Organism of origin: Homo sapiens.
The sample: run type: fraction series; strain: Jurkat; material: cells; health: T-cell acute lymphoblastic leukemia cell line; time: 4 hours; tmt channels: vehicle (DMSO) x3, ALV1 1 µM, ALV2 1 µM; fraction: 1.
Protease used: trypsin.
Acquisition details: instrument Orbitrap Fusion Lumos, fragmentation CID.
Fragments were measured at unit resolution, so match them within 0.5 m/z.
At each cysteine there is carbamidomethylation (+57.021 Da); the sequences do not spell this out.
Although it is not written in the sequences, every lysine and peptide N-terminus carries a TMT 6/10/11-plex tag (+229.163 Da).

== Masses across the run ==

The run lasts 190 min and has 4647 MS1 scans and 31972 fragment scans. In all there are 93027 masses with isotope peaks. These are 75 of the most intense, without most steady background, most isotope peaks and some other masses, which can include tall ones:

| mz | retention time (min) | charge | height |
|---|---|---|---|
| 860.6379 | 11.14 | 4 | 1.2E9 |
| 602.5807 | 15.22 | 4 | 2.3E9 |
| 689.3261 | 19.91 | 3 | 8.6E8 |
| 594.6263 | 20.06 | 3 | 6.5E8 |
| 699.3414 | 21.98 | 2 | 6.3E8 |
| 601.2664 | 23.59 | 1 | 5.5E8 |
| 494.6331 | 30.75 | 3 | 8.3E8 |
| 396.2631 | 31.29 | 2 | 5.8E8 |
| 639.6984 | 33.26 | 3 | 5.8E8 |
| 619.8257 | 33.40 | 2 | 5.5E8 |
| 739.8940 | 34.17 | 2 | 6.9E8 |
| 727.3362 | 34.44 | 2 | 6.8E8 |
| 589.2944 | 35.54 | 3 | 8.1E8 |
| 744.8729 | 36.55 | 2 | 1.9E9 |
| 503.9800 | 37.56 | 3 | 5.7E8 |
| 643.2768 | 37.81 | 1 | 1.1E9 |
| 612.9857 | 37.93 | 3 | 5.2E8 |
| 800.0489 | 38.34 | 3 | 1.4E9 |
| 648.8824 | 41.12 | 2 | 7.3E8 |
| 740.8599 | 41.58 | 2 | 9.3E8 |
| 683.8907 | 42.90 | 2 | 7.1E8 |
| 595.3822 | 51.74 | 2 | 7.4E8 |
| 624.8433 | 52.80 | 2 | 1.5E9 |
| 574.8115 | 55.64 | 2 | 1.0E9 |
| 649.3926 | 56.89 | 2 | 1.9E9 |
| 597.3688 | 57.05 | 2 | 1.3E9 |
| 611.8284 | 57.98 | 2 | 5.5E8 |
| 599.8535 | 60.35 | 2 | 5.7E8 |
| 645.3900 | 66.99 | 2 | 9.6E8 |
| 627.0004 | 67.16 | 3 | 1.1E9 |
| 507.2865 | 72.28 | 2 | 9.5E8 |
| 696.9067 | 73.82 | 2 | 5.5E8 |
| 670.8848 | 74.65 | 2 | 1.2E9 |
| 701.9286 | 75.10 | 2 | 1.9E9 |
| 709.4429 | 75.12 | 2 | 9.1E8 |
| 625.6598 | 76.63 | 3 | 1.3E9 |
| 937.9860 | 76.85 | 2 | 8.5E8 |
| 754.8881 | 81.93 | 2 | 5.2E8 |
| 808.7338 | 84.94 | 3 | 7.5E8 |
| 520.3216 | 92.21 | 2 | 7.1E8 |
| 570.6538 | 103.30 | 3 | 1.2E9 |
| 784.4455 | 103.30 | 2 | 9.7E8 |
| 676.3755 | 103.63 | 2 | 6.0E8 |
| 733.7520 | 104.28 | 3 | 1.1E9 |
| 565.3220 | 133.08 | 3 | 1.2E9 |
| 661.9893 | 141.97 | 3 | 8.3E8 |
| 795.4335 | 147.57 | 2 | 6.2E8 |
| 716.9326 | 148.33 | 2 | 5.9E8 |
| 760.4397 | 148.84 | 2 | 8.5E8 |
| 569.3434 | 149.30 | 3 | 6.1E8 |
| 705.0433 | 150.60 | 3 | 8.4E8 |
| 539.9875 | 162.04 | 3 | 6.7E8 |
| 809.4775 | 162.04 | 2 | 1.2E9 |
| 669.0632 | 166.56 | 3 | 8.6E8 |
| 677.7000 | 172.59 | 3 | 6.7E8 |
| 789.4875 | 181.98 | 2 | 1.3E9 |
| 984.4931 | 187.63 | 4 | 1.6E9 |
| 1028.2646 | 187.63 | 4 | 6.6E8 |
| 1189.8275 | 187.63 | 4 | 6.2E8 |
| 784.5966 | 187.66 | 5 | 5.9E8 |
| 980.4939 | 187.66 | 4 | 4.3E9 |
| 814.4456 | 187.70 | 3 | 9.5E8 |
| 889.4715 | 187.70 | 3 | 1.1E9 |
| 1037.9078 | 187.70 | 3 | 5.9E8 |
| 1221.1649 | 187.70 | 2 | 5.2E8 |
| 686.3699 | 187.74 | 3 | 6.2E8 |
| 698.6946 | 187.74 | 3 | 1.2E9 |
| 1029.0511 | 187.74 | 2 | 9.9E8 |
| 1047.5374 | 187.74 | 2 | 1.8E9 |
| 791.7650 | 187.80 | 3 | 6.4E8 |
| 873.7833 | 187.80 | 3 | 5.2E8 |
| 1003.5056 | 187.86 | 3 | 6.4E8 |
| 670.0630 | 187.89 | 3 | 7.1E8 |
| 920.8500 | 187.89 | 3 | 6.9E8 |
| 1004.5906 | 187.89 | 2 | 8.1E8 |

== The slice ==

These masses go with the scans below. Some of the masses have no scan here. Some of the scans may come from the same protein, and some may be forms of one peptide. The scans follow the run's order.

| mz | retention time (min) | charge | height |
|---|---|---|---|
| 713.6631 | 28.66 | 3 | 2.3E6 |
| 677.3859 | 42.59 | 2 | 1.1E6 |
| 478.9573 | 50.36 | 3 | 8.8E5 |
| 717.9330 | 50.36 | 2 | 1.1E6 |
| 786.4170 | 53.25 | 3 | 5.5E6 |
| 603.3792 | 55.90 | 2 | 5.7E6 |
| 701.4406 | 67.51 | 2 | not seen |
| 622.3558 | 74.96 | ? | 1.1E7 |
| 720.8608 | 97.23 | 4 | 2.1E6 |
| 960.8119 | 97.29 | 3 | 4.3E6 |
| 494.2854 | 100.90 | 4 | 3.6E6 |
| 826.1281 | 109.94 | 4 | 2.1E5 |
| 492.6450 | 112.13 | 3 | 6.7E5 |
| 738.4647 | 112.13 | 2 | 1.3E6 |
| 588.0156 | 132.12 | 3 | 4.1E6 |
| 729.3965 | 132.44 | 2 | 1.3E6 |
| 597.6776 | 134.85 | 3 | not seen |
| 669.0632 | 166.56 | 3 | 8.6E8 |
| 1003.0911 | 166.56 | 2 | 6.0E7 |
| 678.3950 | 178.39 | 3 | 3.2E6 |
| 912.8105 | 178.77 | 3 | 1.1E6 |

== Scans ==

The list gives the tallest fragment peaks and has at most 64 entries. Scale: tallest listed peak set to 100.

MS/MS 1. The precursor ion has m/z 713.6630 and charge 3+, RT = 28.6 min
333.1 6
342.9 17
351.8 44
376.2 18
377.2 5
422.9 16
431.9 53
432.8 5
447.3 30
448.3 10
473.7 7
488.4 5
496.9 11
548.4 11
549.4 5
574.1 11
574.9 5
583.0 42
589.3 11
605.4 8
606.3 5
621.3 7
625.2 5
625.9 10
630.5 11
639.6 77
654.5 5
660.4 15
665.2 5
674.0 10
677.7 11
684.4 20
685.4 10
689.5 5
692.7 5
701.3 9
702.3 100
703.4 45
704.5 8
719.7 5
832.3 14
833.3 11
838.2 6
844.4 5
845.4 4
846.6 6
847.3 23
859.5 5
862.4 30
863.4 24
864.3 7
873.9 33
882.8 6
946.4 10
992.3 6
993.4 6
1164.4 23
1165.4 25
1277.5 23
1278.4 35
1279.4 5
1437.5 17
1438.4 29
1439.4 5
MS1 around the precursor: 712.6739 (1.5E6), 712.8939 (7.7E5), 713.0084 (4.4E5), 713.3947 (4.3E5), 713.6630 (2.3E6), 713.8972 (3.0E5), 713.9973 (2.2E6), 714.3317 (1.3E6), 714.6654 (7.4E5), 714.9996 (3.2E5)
ID: DDNEECGDICPGTAK
Estimated confidence: 0.99
Close rivals: none in contention
Protein: Insulin receptor (INSR, P06213)
Matched peaks:
333.1 6 unassigned
342.9 17 unassigned
351.8 44 y5^2+
376.2 18 y1
377.2 5 y1 13C
422.9 16 unassigned
431.9 53 y6^2+
432.8 5 unassigned
447.3 30 y2
448.3 10 y2 13C
473.7 7 unassigned
488.4 5 y7^2+
496.9 11 b6^2+
548.4 11 y3
549.4 5 y3 13C
574.1 11 unassigned
574.9 5 unassigned
583.0 42 b8^2+
589.3 11 unassigned
605.4 8 y4
606.3 5 unassigned
621.3 7 unassigned
625.2 5 unassigned
625.9 10 unassigned
630.5 11 b9-H2O^2+
639.6 77 b9^2+
654.5 5 y10^2+
660.4 15 unassigned
665.2 5 unassigned
674.0 10 unassigned
677.7 11 unassigned
684.4 20 y5-H2O
685.4 10 unassigned
689.5 5 unassigned
692.7 5 unassigned
701.3 9 unassigned
702.3 100 y5
703.4 45 y5 13C
704.5 8 unassigned
719.7 5 unassigned
832.3 14 b5
833.3 11 unassigned
838.2 6 unassigned
844.4 5 y6-H2O
845.4 4 unassigned
846.6 6 unassigned
847.3 23 unassigned
859.5 5 unassigned
862.4 30 y6
863.4 24 unassigned
864.3 7 unassigned
873.9 33 unassigned
882.8 6 b14^2+
946.4 10 unassigned
992.3 6 b6
993.4 6 unassigned
1164.4 23 b8
1165.4 25 unassigned
1277.5 23 b9
1278.4 35 unassigned
1279.4 5 unassigned
1437.5 17 b10
1438.4 29 unassigned
1439.4 5 unassigned

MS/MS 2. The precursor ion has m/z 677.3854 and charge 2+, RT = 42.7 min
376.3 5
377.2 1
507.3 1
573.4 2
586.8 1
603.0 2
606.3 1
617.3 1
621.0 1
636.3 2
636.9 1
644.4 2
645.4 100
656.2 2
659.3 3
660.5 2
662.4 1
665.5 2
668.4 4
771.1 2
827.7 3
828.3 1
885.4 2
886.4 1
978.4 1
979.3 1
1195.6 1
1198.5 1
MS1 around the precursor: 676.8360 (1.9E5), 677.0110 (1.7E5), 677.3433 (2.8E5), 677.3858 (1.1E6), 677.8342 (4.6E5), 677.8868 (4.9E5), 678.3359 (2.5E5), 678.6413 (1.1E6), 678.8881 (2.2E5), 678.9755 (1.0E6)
ID: SICM[+15.9949]IQK
Estimated confidence: 0.65
Close rivals: MLSTANMK, probability 0.15
Different peptides fit this precursor.
Protein: Protein misato homolog 1 (MSTO1, Q9BUK6), if the peptide is right
Matched peaks, taking the likeliest candidate:
376.3 5 y1
377.2 1 y1 13C
507.3 1 unassigned
573.4 2 unassigned
586.8 1 unassigned
603.0 2 unassigned
606.3 1 unassigned
617.3 1 unassigned
621.0 1 unassigned
636.3 2 unassigned
636.9 1 unassigned
644.4 2 unassigned
645.4 100 unassigned
656.2 2 unassigned
659.3 3 unassigned
660.5 2 unassigned
662.4 1 unassigned
665.5 2 unassigned
668.4 4 p-H2O^2+
771.1 2 unassigned
827.7 3 unassigned
828.3 1 unassigned
885.4 2 unassigned
886.4 1 unassigned
978.4 1 unassigned
979.3 1 unassigned
1195.6 1 unassigned
1198.5 1 unassigned

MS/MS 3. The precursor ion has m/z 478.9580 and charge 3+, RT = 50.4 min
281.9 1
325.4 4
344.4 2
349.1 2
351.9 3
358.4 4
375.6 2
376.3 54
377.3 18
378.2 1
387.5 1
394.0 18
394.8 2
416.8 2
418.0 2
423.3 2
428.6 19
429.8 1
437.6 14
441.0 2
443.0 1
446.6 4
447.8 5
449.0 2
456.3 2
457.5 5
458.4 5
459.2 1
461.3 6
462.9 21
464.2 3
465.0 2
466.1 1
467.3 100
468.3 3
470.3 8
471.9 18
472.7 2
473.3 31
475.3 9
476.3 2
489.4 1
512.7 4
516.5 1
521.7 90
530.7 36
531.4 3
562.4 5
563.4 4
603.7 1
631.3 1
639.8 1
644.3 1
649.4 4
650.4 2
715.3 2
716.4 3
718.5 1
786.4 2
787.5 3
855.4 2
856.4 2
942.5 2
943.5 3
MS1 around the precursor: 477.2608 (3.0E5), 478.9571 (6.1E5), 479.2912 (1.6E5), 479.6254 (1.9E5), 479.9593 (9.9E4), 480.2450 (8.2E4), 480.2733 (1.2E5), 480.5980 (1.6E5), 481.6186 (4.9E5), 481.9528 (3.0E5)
ID: LEATAASSVK
Estimated confidence: 0.99
Close rivals: none in contention
Protein: Anillin (ANLN, Q9NQW6)
Matched peaks:
281.9 1 unassigned
325.4 4 unassigned
344.4 2 unassigned
349.1 2 unassigned
351.9 3 unassigned
358.4 4 unassigned
375.6 2 unassigned
376.3 54 y1
377.3 18 y1 13C
378.2 1 unassigned
387.5 1 unassigned
394.0 18 b6^2+
394.8 2 unassigned
416.8 2 unassigned
418.0 2 unassigned
423.3 2 unassigned
428.6 19 b7-H2O^2+ or b7-NH3^2+
429.8 1 unassigned
437.6 14 b7^2+
441.0 2 unassigned
443.0 1 unassigned
446.6 4 unassigned
447.8 5 unassigned
449.0 2 unassigned
456.3 2 unassigned
457.5 5 unassigned
458.4 5 unassigned
459.2 1 unassigned
461.3 6 unassigned
462.9 21 unassigned
464.2 3 unassigned
465.0 2 unassigned
466.1 1 unassigned
467.3 100 unassigned
468.3 3 unassigned
470.3 8 unassigned
471.9 18 b8-H2O^2+
472.7 2 unassigned
473.3 31 unassigned
475.3 9 y2
476.3 2 y2 13C
489.4 1 unassigned
512.7 4 unassigned
516.5 1 unassigned
521.7 90 unassigned
530.7 36 b9^2+
531.4 3 unassigned
562.4 5 y3
563.4 4 unassigned
603.7 1 unassigned
631.3 1 unassigned
639.8 1 unassigned
644.3 1 unassigned
649.4 4 y4
650.4 2 y4 13C
715.3 2 b5
716.4 3 unassigned
718.5 1 unassigned
786.4 2 b6
787.5 3 unassigned
855.4 2 unassigned
856.4 2 unassigned
942.5 2 unassigned
943.5 3 unassigned

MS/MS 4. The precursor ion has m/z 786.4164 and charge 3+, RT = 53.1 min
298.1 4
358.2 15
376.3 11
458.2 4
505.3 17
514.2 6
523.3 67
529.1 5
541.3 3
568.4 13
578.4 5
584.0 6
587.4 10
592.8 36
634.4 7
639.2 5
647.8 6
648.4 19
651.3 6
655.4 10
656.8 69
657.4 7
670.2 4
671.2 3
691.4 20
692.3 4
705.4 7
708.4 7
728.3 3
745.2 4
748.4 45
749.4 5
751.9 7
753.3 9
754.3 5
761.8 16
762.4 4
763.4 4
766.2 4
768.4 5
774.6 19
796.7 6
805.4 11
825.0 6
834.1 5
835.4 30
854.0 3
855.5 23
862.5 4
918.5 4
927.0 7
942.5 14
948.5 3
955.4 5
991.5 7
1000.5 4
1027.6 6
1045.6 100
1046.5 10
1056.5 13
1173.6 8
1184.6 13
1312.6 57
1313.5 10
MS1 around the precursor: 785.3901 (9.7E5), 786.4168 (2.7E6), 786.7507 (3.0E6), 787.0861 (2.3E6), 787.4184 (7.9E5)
ID: QPLSEASNQQPLSGGEEK
Estimated confidence: 0.99
Close rivals: none in contention
Protein: Anillin (ANLN, Q9NQW6)
Matched peaks:
298.1 4 unassigned
358.2 15 b1
376.3 11 y1
458.2 4 unassigned
505.3 17 y2
514.2 6 unassigned
523.3 67 y8^2+
529.1 5 unassigned
541.3 3 unassigned
568.4 13 b3
578.4 5 unassigned
584.0 6 unassigned
587.4 10 y9^2+
592.8 36 b9^2+
634.4 7 y3
639.2 5 unassigned
647.8 6 unassigned
648.4 19 unassigned
651.3 6 y10^2+
655.4 10 b4
656.8 69 b10^2+
657.4 7 unassigned
670.2 4 unassigned
671.2 3 unassigned
691.4 20 y4
692.3 4 y4 13C
705.4 7 b11^2+
708.4 7 y11^2+
728.3 3 unassigned
745.2 4 unassigned
748.4 45 y5
749.4 5 y5 13C
751.9 7 y12^2+
753.3 9 unassigned
754.3 5 unassigned
761.8 16 b12^2+
762.4 4 unassigned
763.4 4 unassigned
766.2 4 unassigned
768.4 5 unassigned
774.6 19 unassigned
796.7 6 unassigned
805.4 11 b13^2+
825.0 6 b14-H2O^2+
834.1 5 b14^2+
835.4 30 y6
854.0 3 unassigned
855.5 23 b6
862.5 4 b15^2+
918.5 4 unassigned
927.0 7 b16^2+
942.5 14 b7
948.5 3 y7
955.4 5 unassigned
991.5 7 unassigned
1000.5 4 y17^2+
1027.6 6 y8-H2O
1045.6 100 y8
1046.5 10 y8 13C
1056.5 13 b8
1173.6 8 y9
1184.6 13 b9
1312.6 57 b10
1313.5 10 b10 13C

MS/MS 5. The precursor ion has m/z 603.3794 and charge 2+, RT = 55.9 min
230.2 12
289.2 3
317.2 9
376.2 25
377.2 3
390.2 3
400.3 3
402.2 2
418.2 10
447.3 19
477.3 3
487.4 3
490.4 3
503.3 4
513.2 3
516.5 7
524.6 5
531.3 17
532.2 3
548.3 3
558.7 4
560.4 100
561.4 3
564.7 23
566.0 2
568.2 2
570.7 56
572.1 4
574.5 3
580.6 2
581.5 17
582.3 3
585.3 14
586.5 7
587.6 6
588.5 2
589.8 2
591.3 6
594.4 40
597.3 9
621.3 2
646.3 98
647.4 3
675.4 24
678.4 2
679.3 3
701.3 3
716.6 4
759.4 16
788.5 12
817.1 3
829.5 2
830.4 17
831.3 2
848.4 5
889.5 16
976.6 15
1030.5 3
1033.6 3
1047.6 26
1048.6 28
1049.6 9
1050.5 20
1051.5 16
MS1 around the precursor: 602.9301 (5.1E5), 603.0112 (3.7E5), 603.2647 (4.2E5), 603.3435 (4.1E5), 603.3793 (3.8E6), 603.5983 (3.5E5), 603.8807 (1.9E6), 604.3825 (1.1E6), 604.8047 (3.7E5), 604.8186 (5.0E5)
ID: STIDLAK
Estimated confidence: 0.99
Close rivals: none in contention
Protein: Zinc finger protein 330 (ZNF330, Q9Y3S2)
Matched peaks:
230.2 12 unassigned
289.2 3 a1
317.2 9 b1
376.2 25 y1
377.2 3 y1 13C
390.2 3 a2
400.3 3 b2-H2O
402.2 2 unassigned
418.2 10 b2
447.3 19 y2
477.3 3 unassigned
487.4 3 unassigned
490.4 3 unassigned
503.3 4 a3
513.2 3 b3-H2O
516.5 7 unassigned
524.6 5 unassigned
531.3 17 b3
532.2 3 b3 13C
548.3 3 unassigned
558.7 4 unassigned
560.4 100 y3
561.4 3 y3 13C
564.7 23 unassigned
566.0 2 unassigned
568.2 2 unassigned
570.7 56 unassigned
572.1 4 unassigned
574.5 3 unassigned
580.6 2 unassigned
581.5 17 unassigned
582.3 3 unassigned
585.3 14 unassigned
586.5 7 unassigned
587.6 6 unassigned
588.5 2 unassigned
589.8 2 unassigned
591.3 6 unassigned
594.4 40 p-H2O^2+
597.3 9 unassigned
621.3 2 unassigned
646.3 98 b4
647.4 3 b4 13C
675.4 24 y4
678.4 2 unassigned
679.3 3 unassigned
701.3 3 unassigned
716.6 4 unassigned
759.4 16 b5
788.5 12 y5
817.1 3 unassigned
829.5 2 unassigned
830.4 17 b6
831.3 2 b6 13C
848.4 5 unassigned
889.5 16 y6
976.6 15 unassigned
1030.5 3 unassigned
1033.6 3 unassigned
1047.6 26 unassigned
1048.6 28 unassigned
1049.6 9 unassigned
1050.5 20 unassigned
1051.5 16 unassigned

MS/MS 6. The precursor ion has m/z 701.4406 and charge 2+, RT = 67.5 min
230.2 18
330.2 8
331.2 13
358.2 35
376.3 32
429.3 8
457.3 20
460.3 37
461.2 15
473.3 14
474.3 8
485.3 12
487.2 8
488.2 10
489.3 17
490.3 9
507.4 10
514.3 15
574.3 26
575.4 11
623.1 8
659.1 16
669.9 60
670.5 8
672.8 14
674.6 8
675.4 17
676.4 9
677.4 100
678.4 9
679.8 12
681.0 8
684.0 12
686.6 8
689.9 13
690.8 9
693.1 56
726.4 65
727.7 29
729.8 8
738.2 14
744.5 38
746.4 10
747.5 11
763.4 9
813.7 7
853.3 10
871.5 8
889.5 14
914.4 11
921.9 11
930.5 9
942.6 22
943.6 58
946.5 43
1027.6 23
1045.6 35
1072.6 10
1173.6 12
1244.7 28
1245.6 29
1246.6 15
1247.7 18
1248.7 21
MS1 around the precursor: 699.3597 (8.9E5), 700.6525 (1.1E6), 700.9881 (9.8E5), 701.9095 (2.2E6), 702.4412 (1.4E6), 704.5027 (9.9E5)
ID: TEPVGTVLK
Estimated confidence: 0.90
Close rivals: none in contention
Protein: Prostaglandin reductase 3 (PTGR3, Q8N4Q0)
Matched peaks:
230.2 18 unassigned
330.2 8 unassigned
331.2 13 b1
358.2 35 y1-H2O
376.3 32 y1
429.3 8 unassigned
457.3 20 unassigned
460.3 37 b2
461.2 15 b2 13C
473.3 14 unassigned
474.3 8 unassigned
485.3 12 unassigned
487.2 8 unassigned
488.2 10 unassigned
489.3 17 y2
490.3 9 unassigned
507.4 10 unassigned
514.3 15 unassigned
574.3 26 unassigned
575.4 11 unassigned
623.1 8 unassigned
659.1 16 unassigned
669.9 60 unassigned
670.5 8 unassigned
672.8 14 unassigned
674.6 8 unassigned
675.4 17 unassigned
676.4 9 unassigned
677.4 100 unassigned
678.4 9 unassigned
679.8 12 unassigned
681.0 8 unassigned
684.0 12 unassigned
686.6 8 unassigned
689.9 13 unassigned
690.8 9 unassigned
693.1 56 unassigned
726.4 65 unassigned
727.7 29 unassigned
729.8 8 unassigned
738.2 14 unassigned
744.5 38 unassigned
746.4 10 y5
747.5 11 unassigned
763.4 9 unassigned
813.7 7 unassigned
853.3 10 unassigned
871.5 8 unassigned
889.5 14 unassigned
914.4 11 unassigned
921.9 11 unassigned
930.5 9 unassigned
942.6 22 y7
943.6 58 unassigned
946.5 43 unassigned
1027.6 23 unassigned
1045.6 35 unassigned
1072.6 10 unassigned
1173.6 12 unassigned
1244.7 28 unassigned
1245.6 29 unassigned
1246.6 15 unassigned
1247.7 18 unassigned
1248.7 21 unassigned

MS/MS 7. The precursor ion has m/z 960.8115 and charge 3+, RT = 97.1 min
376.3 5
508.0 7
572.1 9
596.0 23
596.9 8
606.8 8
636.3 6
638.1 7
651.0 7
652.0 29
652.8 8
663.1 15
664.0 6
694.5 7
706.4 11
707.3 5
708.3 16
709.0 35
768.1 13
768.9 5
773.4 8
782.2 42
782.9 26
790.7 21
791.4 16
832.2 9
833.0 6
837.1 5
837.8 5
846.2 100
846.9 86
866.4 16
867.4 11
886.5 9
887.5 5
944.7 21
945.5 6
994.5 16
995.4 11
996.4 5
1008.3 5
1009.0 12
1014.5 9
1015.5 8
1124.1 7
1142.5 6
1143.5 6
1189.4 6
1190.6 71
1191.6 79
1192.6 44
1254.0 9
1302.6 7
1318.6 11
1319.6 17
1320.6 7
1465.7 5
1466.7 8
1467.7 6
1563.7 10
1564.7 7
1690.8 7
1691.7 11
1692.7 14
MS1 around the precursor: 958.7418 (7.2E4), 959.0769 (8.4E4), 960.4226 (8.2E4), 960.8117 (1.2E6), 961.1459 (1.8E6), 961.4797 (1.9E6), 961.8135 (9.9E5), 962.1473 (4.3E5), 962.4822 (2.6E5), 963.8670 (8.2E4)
ID: YQDHLQQCLFQPVQCSNEK
Estimated confidence: 0.99
Close rivals: none in contention
Protein: TNF receptor-associated factor 5 (TRAF5, O00463)
Matched peaks:
376.3 5 y1
508.0 7 b6^2+
572.1 9 b7^2+
596.0 23 y8^2+
596.9 8 unassigned
606.8 8 unassigned
636.3 6 b3
638.1 7 unassigned
651.0 7 y9-H2O^2+
652.0 29 b8^2+
652.8 8 unassigned
663.1 15 unassigned
664.0 6 unassigned
694.5 7 unassigned
706.4 11 y4
707.3 5 y4 13C
708.3 16 b9^2+
709.0 35 unassigned
768.1 13 unassigned
768.9 5 unassigned
773.4 8 b4
782.2 42 b10^2+
782.9 26 unassigned
790.7 21 unassigned
791.4 16 unassigned
832.2 9 unassigned
833.0 6 unassigned
837.1 5 b11-H2O^2+
837.8 5 unassigned
846.2 100 b11^2+
846.9 86 unassigned
866.4 16 y5
867.4 11 y5 13C
886.5 9 b5
887.5 5 b5 13C
944.7 21 unassigned
945.5 6 unassigned
994.5 16 y6
995.4 11 y6 13C
996.4 5 unassigned
1008.3 5 b14^2+
1009.0 12 unassigned
1014.5 9 b6
1015.5 8 unassigned
1124.1 7 unassigned
1142.5 6 b7
1143.5 6 unassigned
1189.4 6 unassigned
1190.6 71 y8
1191.6 79 unassigned
1192.6 44 unassigned
1254.0 9 unassigned
1302.6 7 b8
1318.6 11 y9
1319.6 17 unassigned
1320.6 7 unassigned
1465.7 5 y10
1466.7 8 unassigned
1467.7 6 unassigned
1563.7 10 unassigned
1564.7 7 unassigned
1690.8 7 b11
1691.7 11 unassigned
1692.7 14 unassigned

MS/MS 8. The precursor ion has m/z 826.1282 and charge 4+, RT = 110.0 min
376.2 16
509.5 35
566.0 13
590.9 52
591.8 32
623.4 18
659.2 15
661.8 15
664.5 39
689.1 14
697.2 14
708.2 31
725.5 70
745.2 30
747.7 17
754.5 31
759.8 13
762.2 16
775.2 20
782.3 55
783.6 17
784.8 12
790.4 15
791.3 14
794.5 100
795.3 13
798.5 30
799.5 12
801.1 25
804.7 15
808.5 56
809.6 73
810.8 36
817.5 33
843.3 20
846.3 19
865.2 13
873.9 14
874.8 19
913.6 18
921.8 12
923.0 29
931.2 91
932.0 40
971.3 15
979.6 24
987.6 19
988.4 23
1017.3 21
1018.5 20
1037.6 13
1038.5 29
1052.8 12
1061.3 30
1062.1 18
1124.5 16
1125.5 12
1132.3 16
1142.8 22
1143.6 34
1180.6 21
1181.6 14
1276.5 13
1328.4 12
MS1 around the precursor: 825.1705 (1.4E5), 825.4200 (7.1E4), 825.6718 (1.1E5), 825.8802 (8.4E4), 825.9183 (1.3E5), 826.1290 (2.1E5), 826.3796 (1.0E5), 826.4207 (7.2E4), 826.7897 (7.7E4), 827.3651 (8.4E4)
ID: NEDADENYFINEEDENLPHYDEK selected as M+1
Estimated confidence: 0.80
Close rivals: N[+0.9840]EDADENYFINEEDENLPHYDEK, probability 0.10; NEDADEN[+0.9840]YFINEEDENLPHYDEK, probability 0.05
A deamidated peptide is hard to tell from a heavier isotope of the unmodified one.
Protein: Phosphatidylinositol 3-kinase regulatory subunit gamma (PIK3R3, Q92569)
Matched peaks, taking the likeliest candidate:
376.2 16 y1
509.5 35 y6^2+ or b7^2+
566.0 13 y7^2+
590.9 52 unassigned
591.8 32 unassigned
623.4 18 unassigned
659.2 15 unassigned
661.8 15 unassigned
664.5 39 unassigned
689.1 14 unassigned
697.2 14 unassigned
708.2 31 unassigned
725.5 70 unassigned
745.2 30 y10^2+
747.7 17 unassigned
754.5 31 unassigned
759.8 13 unassigned
762.2 16 unassigned
775.2 20 unassigned
782.3 55 unassigned
783.6 17 y4
784.8 12 unassigned
790.4 15 unassigned
791.3 14 unassigned
794.5 100 unassigned
795.3 13 unassigned
798.5 30 unassigned
799.5 12 unassigned
801.1 25 unassigned
804.7 15 unassigned
808.5 56 unassigned
809.6 73 y11^2+
810.8 36 unassigned
817.5 33 unassigned
843.3 20 y18^3+
846.3 19 unassigned
865.2 13 unassigned
873.9 14 y12^2+
874.8 19 unassigned
913.6 18 unassigned
921.8 12 unassigned
923.0 29 unassigned
931.2 91 y13^2+
932.0 40 unassigned
971.3 15 unassigned
979.6 24 unassigned
987.6 19 y14^2+
988.4 23 unassigned
1017.3 21 b7 or y6
1018.5 20 unassigned
1037.6 13 unassigned
1038.5 29 unassigned
1052.8 12 unassigned
1061.3 30 y15^2+
1062.1 18 unassigned
1124.5 16 unassigned
1125.5 12 unassigned
1132.3 16 unassigned
1142.8 22 y16^2+ or b17^2+
1143.6 34 unassigned
1180.6 21 b8
1181.6 14 b8 13C
1276.5 13 unassigned
1328.4 12 unassigned

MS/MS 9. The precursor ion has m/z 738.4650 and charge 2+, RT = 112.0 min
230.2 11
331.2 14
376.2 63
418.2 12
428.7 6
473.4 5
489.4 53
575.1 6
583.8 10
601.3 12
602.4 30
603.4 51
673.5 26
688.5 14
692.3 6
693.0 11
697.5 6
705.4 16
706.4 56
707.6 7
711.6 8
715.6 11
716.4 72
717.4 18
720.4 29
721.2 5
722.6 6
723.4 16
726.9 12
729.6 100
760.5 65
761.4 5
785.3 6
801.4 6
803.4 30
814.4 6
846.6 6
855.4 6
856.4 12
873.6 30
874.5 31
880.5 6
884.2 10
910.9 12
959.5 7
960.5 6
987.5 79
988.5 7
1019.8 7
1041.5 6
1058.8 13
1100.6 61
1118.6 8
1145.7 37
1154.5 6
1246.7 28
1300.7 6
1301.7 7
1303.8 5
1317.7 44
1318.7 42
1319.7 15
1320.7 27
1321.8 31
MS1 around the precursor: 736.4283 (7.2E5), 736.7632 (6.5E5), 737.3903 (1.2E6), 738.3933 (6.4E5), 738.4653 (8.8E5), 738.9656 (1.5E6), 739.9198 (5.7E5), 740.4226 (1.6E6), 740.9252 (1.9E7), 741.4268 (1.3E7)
ID: TSANISALIK
Estimated confidence: 0.99
Close rivals: none in contention
Protein: TATA box-binding protein-associated factor RNA polymerase I subunit A (TAF1A, Q15573)
Matched peaks:
230.2 11 unassigned
331.2 14 b1
376.2 63 y1
418.2 12 b2
428.7 6 unassigned
473.4 5 unassigned
489.4 53 y2
575.1 6 unassigned
583.8 10 unassigned
601.3 12 unassigned
602.4 30 y3
603.4 51 b4
673.5 26 y4
688.5 14 unassigned
692.3 6 unassigned
693.0 11 unassigned
697.5 6 unassigned
705.4 16 unassigned
706.4 56 unassigned
707.6 7 unassigned
711.6 8 unassigned
715.6 11 unassigned
716.4 72 b5
717.4 18 b5 13C
720.4 29 unassigned
721.2 5 unassigned
722.6 6 unassigned
723.4 16 unassigned
726.9 12 unassigned
729.6 100 p-H2O^2+
760.5 65 y5
761.4 5 y5 13C
785.3 6 b6-H2O
801.4 6 unassigned
803.4 30 b6
814.4 6 unassigned
846.6 6 unassigned
855.4 6 unassigned
856.4 12 b7-H2O
873.6 30 y6
874.5 31 b7
880.5 6 unassigned
884.2 10 unassigned
910.9 12 unassigned
959.5 7 a8
960.5 6 unassigned
987.5 79 y7 or b8
988.5 7 unassigned
1019.8 7 unassigned
1041.5 6 unassigned
1058.8 13 y8
1100.6 61 b9
1118.6 8 unassigned
1145.7 37 y9
1154.5 6 unassigned
1246.7 28 unassigned
1300.7 6 unassigned
1301.7 7 unassigned
1303.8 5 unassigned
1317.7 44 unassigned
1318.7 42 unassigned
1319.7 15 unassigned
1320.7 27 unassigned
1321.8 31 unassigned

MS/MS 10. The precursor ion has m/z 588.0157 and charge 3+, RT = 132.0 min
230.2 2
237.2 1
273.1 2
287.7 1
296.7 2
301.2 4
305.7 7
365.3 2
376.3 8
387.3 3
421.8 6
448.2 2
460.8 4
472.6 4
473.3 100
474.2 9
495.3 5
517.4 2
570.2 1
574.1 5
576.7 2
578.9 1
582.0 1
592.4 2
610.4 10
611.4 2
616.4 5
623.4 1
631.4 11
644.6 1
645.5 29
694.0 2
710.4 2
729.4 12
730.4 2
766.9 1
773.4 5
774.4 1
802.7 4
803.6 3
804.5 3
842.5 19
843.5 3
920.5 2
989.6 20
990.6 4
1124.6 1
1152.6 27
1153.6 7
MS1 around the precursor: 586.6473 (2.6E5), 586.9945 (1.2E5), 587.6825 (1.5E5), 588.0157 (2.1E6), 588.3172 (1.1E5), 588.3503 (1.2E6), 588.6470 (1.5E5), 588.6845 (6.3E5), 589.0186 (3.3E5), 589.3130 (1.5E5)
ID: LGSEILFYHPK
Estimated confidence: 0.99
Close rivals: none in contention
Protein: TATA box-binding protein-associated factor RNA polymerase I subunit A (TAF1A, Q15573)
Matched peaks:
230.2 2 unassigned
237.2 1 unassigned
273.1 2 unassigned
287.7 1 unassigned
296.7 2 unassigned
301.2 4 unassigned
305.7 7 y3^2+
365.3 2 unassigned
376.3 8 y1
387.3 3 y4^2+
421.8 6 b6^2+
448.2 2 unassigned
460.8 4 y5^2+
472.6 4 unassigned
473.3 100 y2
474.2 9 y2 13C
495.3 5 b7^2+
517.4 2 unassigned
570.2 1 unassigned
574.1 5 y7^2+
576.7 2 unassigned
578.9 1 unassigned
582.0 1 unassigned
592.4 2 y3-H2O
610.4 10 y3
611.4 2 y3 13C
616.4 5 b4
623.4 1 unassigned
631.4 11 unassigned
644.6 1 unassigned
645.5 29 b9^2+
694.0 2 b10^2+
710.4 2 unassigned
729.4 12 b5
730.4 2 b5 13C
766.9 1 unassigned
773.4 5 y4
774.4 1 y4 13C
802.7 4 unassigned
803.6 3 unassigned
804.5 3 unassigned
842.5 19 b6
843.5 3 b6 13C
920.5 2 y5
989.6 20 b7
990.6 4 b7 13C
1124.6 1 unassigned
1152.6 27 b8
1153.6 7 b8 13C

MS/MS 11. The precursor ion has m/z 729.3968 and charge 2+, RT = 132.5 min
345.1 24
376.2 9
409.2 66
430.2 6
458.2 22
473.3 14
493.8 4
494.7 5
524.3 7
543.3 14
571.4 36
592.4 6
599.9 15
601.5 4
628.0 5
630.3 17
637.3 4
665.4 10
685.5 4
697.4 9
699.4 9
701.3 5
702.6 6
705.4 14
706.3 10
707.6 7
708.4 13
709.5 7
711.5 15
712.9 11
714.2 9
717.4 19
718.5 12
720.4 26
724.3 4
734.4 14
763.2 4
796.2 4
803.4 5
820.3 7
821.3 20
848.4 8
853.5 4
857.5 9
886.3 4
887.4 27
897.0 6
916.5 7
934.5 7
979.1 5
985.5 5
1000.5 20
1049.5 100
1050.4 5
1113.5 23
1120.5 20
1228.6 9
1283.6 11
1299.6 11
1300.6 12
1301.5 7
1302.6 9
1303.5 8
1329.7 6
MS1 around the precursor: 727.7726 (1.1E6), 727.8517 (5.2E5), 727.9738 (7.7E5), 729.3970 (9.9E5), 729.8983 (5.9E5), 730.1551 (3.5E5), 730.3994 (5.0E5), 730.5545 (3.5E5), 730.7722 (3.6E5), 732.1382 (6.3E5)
ID: DLLYSIDAYR
Estimated confidence: 0.99
Close rivals: none in contention
Protein: Anillin (ANLN, Q9NQW6)
Matched peaks:
345.1 24 b1
376.2 9 unassigned
409.2 66 y3
430.2 6 a2
458.2 22 b2
473.3 14 unassigned
493.8 4 unassigned
494.7 5 unassigned
524.3 7 y4
543.3 14 a3
571.4 36 b3
592.4 6 unassigned
599.9 15 unassigned
601.5 4 unassigned
628.0 5 unassigned
630.3 17 unassigned
637.3 4 y5
665.4 10 unassigned
685.5 4 unassigned
697.4 9 unassigned
699.4 9 unassigned
701.3 5 unassigned
702.6 6 unassigned
705.4 14 unassigned
706.3 10 unassigned
707.6 7 unassigned
708.4 13 unassigned
709.5 7 unassigned
711.5 15 unassigned
712.9 11 unassigned
714.2 9 unassigned
717.4 19 b4-NH3
718.5 12 b4-NH3 13C
720.4 26 p-H2O^2+
724.3 4 y6
734.4 14 b4
763.2 4 unassigned
796.2 4 unassigned
803.4 5 b5-H2O
820.3 7 unassigned
821.3 20 b5
848.4 8 unassigned
853.5 4 unassigned
857.5 9 unassigned
886.3 4 unassigned
887.4 27 y7
897.0 6 unassigned
916.5 7 b6-H2O
934.5 7 b6
979.1 5 unassigned
985.5 5 unassigned
1000.5 20 y8
1049.5 100 b7
1050.4 5 b7 13C
1113.5 23 y9
1120.5 20 b8
1228.6 9 unassigned
1283.6 11 b9
1299.6 11 unassigned
1300.6 12 unassigned
1301.5 7 unassigned
1302.6 9 unassigned
1303.5 8 unassigned
1329.7 6 unassigned

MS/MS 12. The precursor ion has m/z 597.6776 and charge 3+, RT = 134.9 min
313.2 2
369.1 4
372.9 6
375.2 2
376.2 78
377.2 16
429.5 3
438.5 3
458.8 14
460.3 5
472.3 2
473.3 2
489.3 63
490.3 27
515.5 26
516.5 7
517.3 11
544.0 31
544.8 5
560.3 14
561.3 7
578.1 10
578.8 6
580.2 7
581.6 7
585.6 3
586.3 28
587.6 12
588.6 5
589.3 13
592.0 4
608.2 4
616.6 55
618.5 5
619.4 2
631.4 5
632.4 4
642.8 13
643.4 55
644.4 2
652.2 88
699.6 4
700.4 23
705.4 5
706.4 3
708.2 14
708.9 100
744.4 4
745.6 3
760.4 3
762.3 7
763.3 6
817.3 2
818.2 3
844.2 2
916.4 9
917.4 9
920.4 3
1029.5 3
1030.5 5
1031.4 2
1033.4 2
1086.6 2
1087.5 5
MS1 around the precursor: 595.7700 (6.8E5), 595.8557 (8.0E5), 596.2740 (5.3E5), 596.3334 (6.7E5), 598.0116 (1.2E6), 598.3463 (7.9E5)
ID: DLTEEVIGSELK
Estimated confidence: 0.99
Close rivals: none in contention
Protein: Sialidase-3 (NEU3, Q9UQ49)
Matched peaks:
313.2 2 unassigned
369.1 4 unassigned
372.9 6 unassigned
375.2 2 unassigned
376.2 78 y1
377.2 16 y1 13C
429.5 3 unassigned
438.5 3 y6^2+
458.8 14 b6^2+
460.3 5 unassigned
472.3 2 y2-NH3
473.3 2 unassigned
489.3 63 y2
490.3 27 y2 13C
515.5 26 b7^2+
516.5 7 unassigned
517.3 11 unassigned
544.0 31 b8^2+
544.8 5 unassigned
560.3 14 unassigned
561.3 7 unassigned
578.1 10 b9-H2O^2+
578.8 6 unassigned
580.2 7 unassigned
581.6 7 unassigned
585.6 3 unassigned
586.3 28 unassigned
587.6 12 b9^2+
588.6 5 unassigned
589.3 13 unassigned
592.0 4 unassigned
608.2 4 unassigned
616.6 55 y9^2+
618.5 5 y3
619.4 2 y3 13C
631.4 5 unassigned
632.4 4 unassigned
642.8 13 b10-H2O^2+
643.4 55 unassigned
644.4 2 unassigned
652.2 88 b10^2+
699.6 4 unassigned
700.4 23 unassigned
705.4 5 y4
706.4 3 unassigned
708.2 14 unassigned
708.9 100 b11^2+
744.4 4 y5-H2O
745.6 3 unassigned
760.4 3 unassigned
762.3 7 y5
763.3 6 unassigned
817.3 2 b5
818.2 3 unassigned
844.2 2 unassigned
916.4 9 b6
917.4 9 unassigned
920.4 3 unassigned
1029.5 3 b7
1030.5 5 unassigned
1031.4 2 unassigned
1033.4 2 unassigned
1086.6 2 unassigned
1087.5 5 unassigned

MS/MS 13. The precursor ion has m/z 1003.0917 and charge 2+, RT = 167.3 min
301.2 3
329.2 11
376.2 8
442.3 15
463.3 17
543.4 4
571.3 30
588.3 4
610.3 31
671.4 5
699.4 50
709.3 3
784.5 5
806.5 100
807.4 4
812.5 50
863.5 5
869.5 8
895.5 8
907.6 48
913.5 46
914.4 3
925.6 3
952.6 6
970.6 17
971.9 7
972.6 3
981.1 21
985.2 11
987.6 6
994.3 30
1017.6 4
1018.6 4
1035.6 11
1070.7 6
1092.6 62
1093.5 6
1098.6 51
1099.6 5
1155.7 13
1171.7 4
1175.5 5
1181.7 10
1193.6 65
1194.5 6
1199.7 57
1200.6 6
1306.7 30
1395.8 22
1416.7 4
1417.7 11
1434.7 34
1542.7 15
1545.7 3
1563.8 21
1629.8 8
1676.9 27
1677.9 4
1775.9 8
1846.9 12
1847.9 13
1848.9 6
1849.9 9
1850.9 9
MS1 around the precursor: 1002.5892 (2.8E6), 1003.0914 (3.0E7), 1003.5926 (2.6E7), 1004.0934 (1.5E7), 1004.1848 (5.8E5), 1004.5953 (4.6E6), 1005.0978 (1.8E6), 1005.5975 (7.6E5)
ID: VLEQLTGQTPVFSK
Estimated confidence: 0.99
Close rivals: none in contention
Protein: Large ribosomal subunit protein uL5 (RPL11, P62913)
Matched peaks:
301.2 3 a1
329.2 11 b1
376.2 8 y1
442.3 15 b2
463.3 17 y2
543.4 4 a3
571.3 30 b3
588.3 4 y9-H2O^2+
610.3 31 y3
671.4 5 a4
699.4 50 b4
709.3 3 unassigned
784.5 5 a5
806.5 100 y5
807.4 4 y5 13C
812.5 50 b5
863.5 5 unassigned
869.5 8 unassigned
895.5 8 b6-H2O
907.6 48 y6
913.5 46 b6
914.4 3 b6 13C
925.6 3 unassigned
952.6 6 b7-H2O
970.6 17 b7
971.9 7 unassigned
972.6 3 unassigned
981.1 21 unassigned
985.2 11 unassigned
987.6 6 unassigned
994.3 30 p-H2O^2+
1017.6 4 y7-H2O
1018.6 4 y7-NH3
1035.6 11 y7
1070.7 6 unassigned
1092.6 62 y8
1093.5 6 y8 13C
1098.6 51 b8
1099.6 5 b8 13C
1155.7 13 unassigned
1171.7 4 a9
1175.5 5 y9-H2O
1181.7 10 b9-H2O
1193.6 65 y9
1194.5 6 y9 13C
1199.7 57 b9
1200.6 6 b9 13C
1306.7 30 y10
1395.8 22 b11
1416.7 4 y11-H2O
1417.7 11 y11-NH3
1434.7 34 y11
1542.7 15 b12
1545.7 3 y12-H2O
1563.8 21 y12
1629.8 8 b13
1676.9 27 y13
1677.9 4 y13 13C
1775.9 8 unassigned
1846.9 12 unassigned
1847.9 13 unassigned
1848.9 6 unassigned
1849.9 9 unassigned
1850.9 9 unassigned

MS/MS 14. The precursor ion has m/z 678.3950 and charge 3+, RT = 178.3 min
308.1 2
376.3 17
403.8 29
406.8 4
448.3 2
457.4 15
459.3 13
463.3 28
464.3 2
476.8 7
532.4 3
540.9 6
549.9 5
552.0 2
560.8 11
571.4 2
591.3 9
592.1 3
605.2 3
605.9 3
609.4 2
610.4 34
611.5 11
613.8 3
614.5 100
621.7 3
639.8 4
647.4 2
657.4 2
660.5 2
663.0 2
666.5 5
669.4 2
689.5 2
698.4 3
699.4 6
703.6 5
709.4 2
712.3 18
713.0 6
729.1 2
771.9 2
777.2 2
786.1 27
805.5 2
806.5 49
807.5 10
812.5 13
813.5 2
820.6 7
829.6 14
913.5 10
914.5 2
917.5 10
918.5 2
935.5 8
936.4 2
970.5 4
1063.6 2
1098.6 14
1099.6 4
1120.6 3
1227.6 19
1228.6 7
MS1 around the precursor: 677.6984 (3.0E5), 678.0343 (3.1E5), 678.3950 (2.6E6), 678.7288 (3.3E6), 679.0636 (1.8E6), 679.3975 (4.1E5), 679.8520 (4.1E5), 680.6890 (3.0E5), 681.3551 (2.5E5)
Relative to scan 13, this peptide measures about 27.99 Da heavier. The peaks in common include that scan's b5, b6, b7, b8, y1, y2, y3 and y5. Shifted by that mass: scan 13's b9 to 1227.6, y6 to 935.5, y7 to 1063.6, y8 to 1120.6.
ID: VLEQLTGQT[+27.9949]PVFSK
Estimated confidence: 0.90
Close rivals: none in contention
Protein: Large ribosomal subunit protein uL5 (RPL11, P62913)
Matched peaks:
308.1 2 unassigned
376.3 17 y1
403.8 29 y5^2+
406.8 4 unassigned
448.3 2 unassigned
457.4 15 b6^2+
459.3 13 unassigned
463.3 28 y2
464.3 2 y2 13C
476.8 7 b7-H2O^2+
532.4 3 y7^2+
540.9 6 b8-H2O^2+
549.9 5 b8^2+
552.0 2 unassigned
560.8 11 y8^2+
571.4 2 b3
591.3 9 unassigned
592.1 3 unassigned
605.2 3 unassigned
605.9 3 unassigned
609.4 2 unassigned
610.4 34 y3
611.5 11 unassigned
613.8 3 unassigned
614.5 100 b9^2+
621.7 3 unassigned
639.8 4 unassigned
647.4 2 unassigned
657.4 2 unassigned
660.5 2 unassigned
663.0 2 b10^2+
666.5 5 unassigned
669.4 2 unassigned
689.5 2 unassigned
698.4 3 unassigned
699.4 6 b4
703.6 5 unassigned
709.4 2 y4
712.3 18 b11^2+
713.0 6 unassigned
729.1 2 unassigned
771.9 2 unassigned
777.2 2 unassigned
786.1 27 b12^2+
805.5 2 unassigned
806.5 49 y5
807.5 10 y5 13C
812.5 13 b5
813.5 2 b5 13C
820.6 7 unassigned
829.6 14 b13^2+
913.5 10 b6
914.5 2 b6 13C
917.5 10 y6-H2O
918.5 2 unassigned
935.5 8 y6
936.4 2 y6 13C
970.5 4 b7
1063.6 2 y7
1098.6 14 b8
1099.6 4 b8 13C
1120.6 3 y8
1227.6 19 b9
1228.6 7 b9 13C

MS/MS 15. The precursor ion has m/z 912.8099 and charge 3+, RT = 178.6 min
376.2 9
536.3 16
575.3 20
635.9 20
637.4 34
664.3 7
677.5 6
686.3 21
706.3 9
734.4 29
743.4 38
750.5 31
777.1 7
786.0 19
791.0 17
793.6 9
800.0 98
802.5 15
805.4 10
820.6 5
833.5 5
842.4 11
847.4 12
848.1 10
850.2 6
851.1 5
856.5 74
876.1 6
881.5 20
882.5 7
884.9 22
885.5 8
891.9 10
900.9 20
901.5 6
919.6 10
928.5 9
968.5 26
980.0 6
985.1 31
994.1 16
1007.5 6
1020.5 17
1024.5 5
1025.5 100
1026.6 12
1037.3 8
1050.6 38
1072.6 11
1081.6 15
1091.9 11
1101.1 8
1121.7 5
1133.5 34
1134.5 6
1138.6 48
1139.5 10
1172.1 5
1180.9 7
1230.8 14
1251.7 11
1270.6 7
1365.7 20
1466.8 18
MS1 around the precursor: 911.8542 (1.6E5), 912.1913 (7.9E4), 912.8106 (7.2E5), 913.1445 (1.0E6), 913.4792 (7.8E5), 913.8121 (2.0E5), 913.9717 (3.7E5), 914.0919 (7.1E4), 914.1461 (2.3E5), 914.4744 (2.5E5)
ID: TEDMVSQLHTNLLGSMLTCK
Estimated confidence: 0.99
Close rivals: none in contention
Protein: 3-oxoacyl-[acyl-carrier-protein] reductase (CBR4, Q8N4T8)
Matched peaks:
376.2 9 y1
536.3 16 y2
575.3 20 b3
635.9 20 b9^2+
637.4 34 y3
664.3 7 unassigned
677.5 6 b10-H2O^2+
686.3 21 b10^2+
706.3 9 b4
734.4 29 y11^2+ or b11-H2O^2+
743.4 38 b11^2+
750.5 31 y4
777.1 7 unassigned
786.0 19 unassigned
791.0 17 b12-H2O^2+
793.6 9 y12-H2O^2+
800.0 98 b12^2+
802.5 15 y12^2+
805.4 10 b5
820.6 5 unassigned
833.5 5 unassigned
842.4 11 unassigned
847.4 12 b13-H2O^2+
848.1 10 unassigned
850.2 6 unassigned
851.1 5 unassigned
856.5 74 b13^2+
876.1 6 b14-H2O^2+
881.5 20 y5
882.5 7 y5 13C
884.9 22 b14^2+
885.5 8 unassigned
891.9 10 unassigned
900.9 20 unassigned
901.5 6 unassigned
919.6 10 b15-H2O^2+
928.5 9 b15^2+
968.5 26 y6
980.0 6 unassigned
985.1 31 b16-H2O^2+
994.1 16 b16^2+
1007.5 6 unassigned
1020.5 17 b7
1024.5 5 unassigned
1025.5 100 y7
1026.6 12 y7 13C
1037.3 8 unassigned
1050.6 38 b17^2+
1072.6 11 y17-H2O^2+
1081.6 15 y17^2+
1091.9 11 unassigned
1101.1 8 b18^2+
1121.7 5 unassigned
1133.5 34 b8
1134.5 6 b8 13C
1138.6 48 y8
1139.5 10 y8 13C
1172.1 5 b19-H2O^2+
1180.9 7 b19^2+
1230.8 14 unassigned
1251.7 11 y9
1270.6 7 b9
1365.7 20 y10
1466.8 18 y11

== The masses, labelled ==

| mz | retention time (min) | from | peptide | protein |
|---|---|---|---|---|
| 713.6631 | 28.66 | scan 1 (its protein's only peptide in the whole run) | DDNEECGDICPGTAK | INSR (rests on one peptide) |
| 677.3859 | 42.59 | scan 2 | SICM[+15.9949]IQK (uncertain) | MSTO1, if the peptide is right |
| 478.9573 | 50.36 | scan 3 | LEATAASSVK | ANLN |
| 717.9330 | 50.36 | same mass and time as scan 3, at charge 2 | LEATAASSVK | ANLN |
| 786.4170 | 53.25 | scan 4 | QPLSEASNQQPLSGGEEK | ANLN |
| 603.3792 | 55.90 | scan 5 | STIDLAK | ZNF330 |
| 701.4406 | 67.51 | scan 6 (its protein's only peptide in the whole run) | TEPVGTVLK | PTGR3 (rests on one peptide) |
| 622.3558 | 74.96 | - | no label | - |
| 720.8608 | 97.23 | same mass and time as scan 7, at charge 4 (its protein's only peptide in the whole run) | YQDHLQQCLFQPVQCSNEK | TRAF5 (rests on one peptide) |
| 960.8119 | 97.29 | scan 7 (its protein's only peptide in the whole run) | YQDHLQQCLFQPVQCSNEK | TRAF5 (rests on one peptide) |
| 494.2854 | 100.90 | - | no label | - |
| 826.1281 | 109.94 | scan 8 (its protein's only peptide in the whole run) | NEDADENYFINEEDENLPHYDEK selected as M+1 (uncertain) | PIK3R3 (rests on one peptide) |
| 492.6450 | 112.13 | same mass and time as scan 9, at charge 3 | TSANISALIK | TAF1A |
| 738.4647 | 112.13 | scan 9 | TSANISALIK | TAF1A |
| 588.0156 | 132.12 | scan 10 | LGSEILFYHPK | TAF1A |
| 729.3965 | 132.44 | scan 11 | DLLYSIDAYR | ANLN |
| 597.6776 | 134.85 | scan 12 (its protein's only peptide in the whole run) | DLTEEVIGSELK | NEU3 (rests on one peptide) |
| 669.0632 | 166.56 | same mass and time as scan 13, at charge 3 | VLEQLTGQTPVFSK | RPL11 |
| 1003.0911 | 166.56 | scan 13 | VLEQLTGQTPVFSK | RPL11 |
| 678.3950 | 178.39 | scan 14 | VLEQLTGQT[+27.9949]PVFSK | RPL11 |
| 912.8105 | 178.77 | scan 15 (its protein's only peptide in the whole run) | TEDMVSQLHTNLLGSMLTCK | CBR4 (rests on one peptide) |

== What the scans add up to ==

- Scans 3, 4 and 11: 3 peptides of Anillin (ANLN, Q9NQW6). These scans cover residues 42-59, 134-143 and 668-677 of its 1124 residues.
- Scans 9 and 10: 2 peptides of TATA box-binding protein-associated factor RNA polymerase I subunit A (TAF1A, Q15573). These scans cover residues 102-112 and 222-231 of its 450 residues.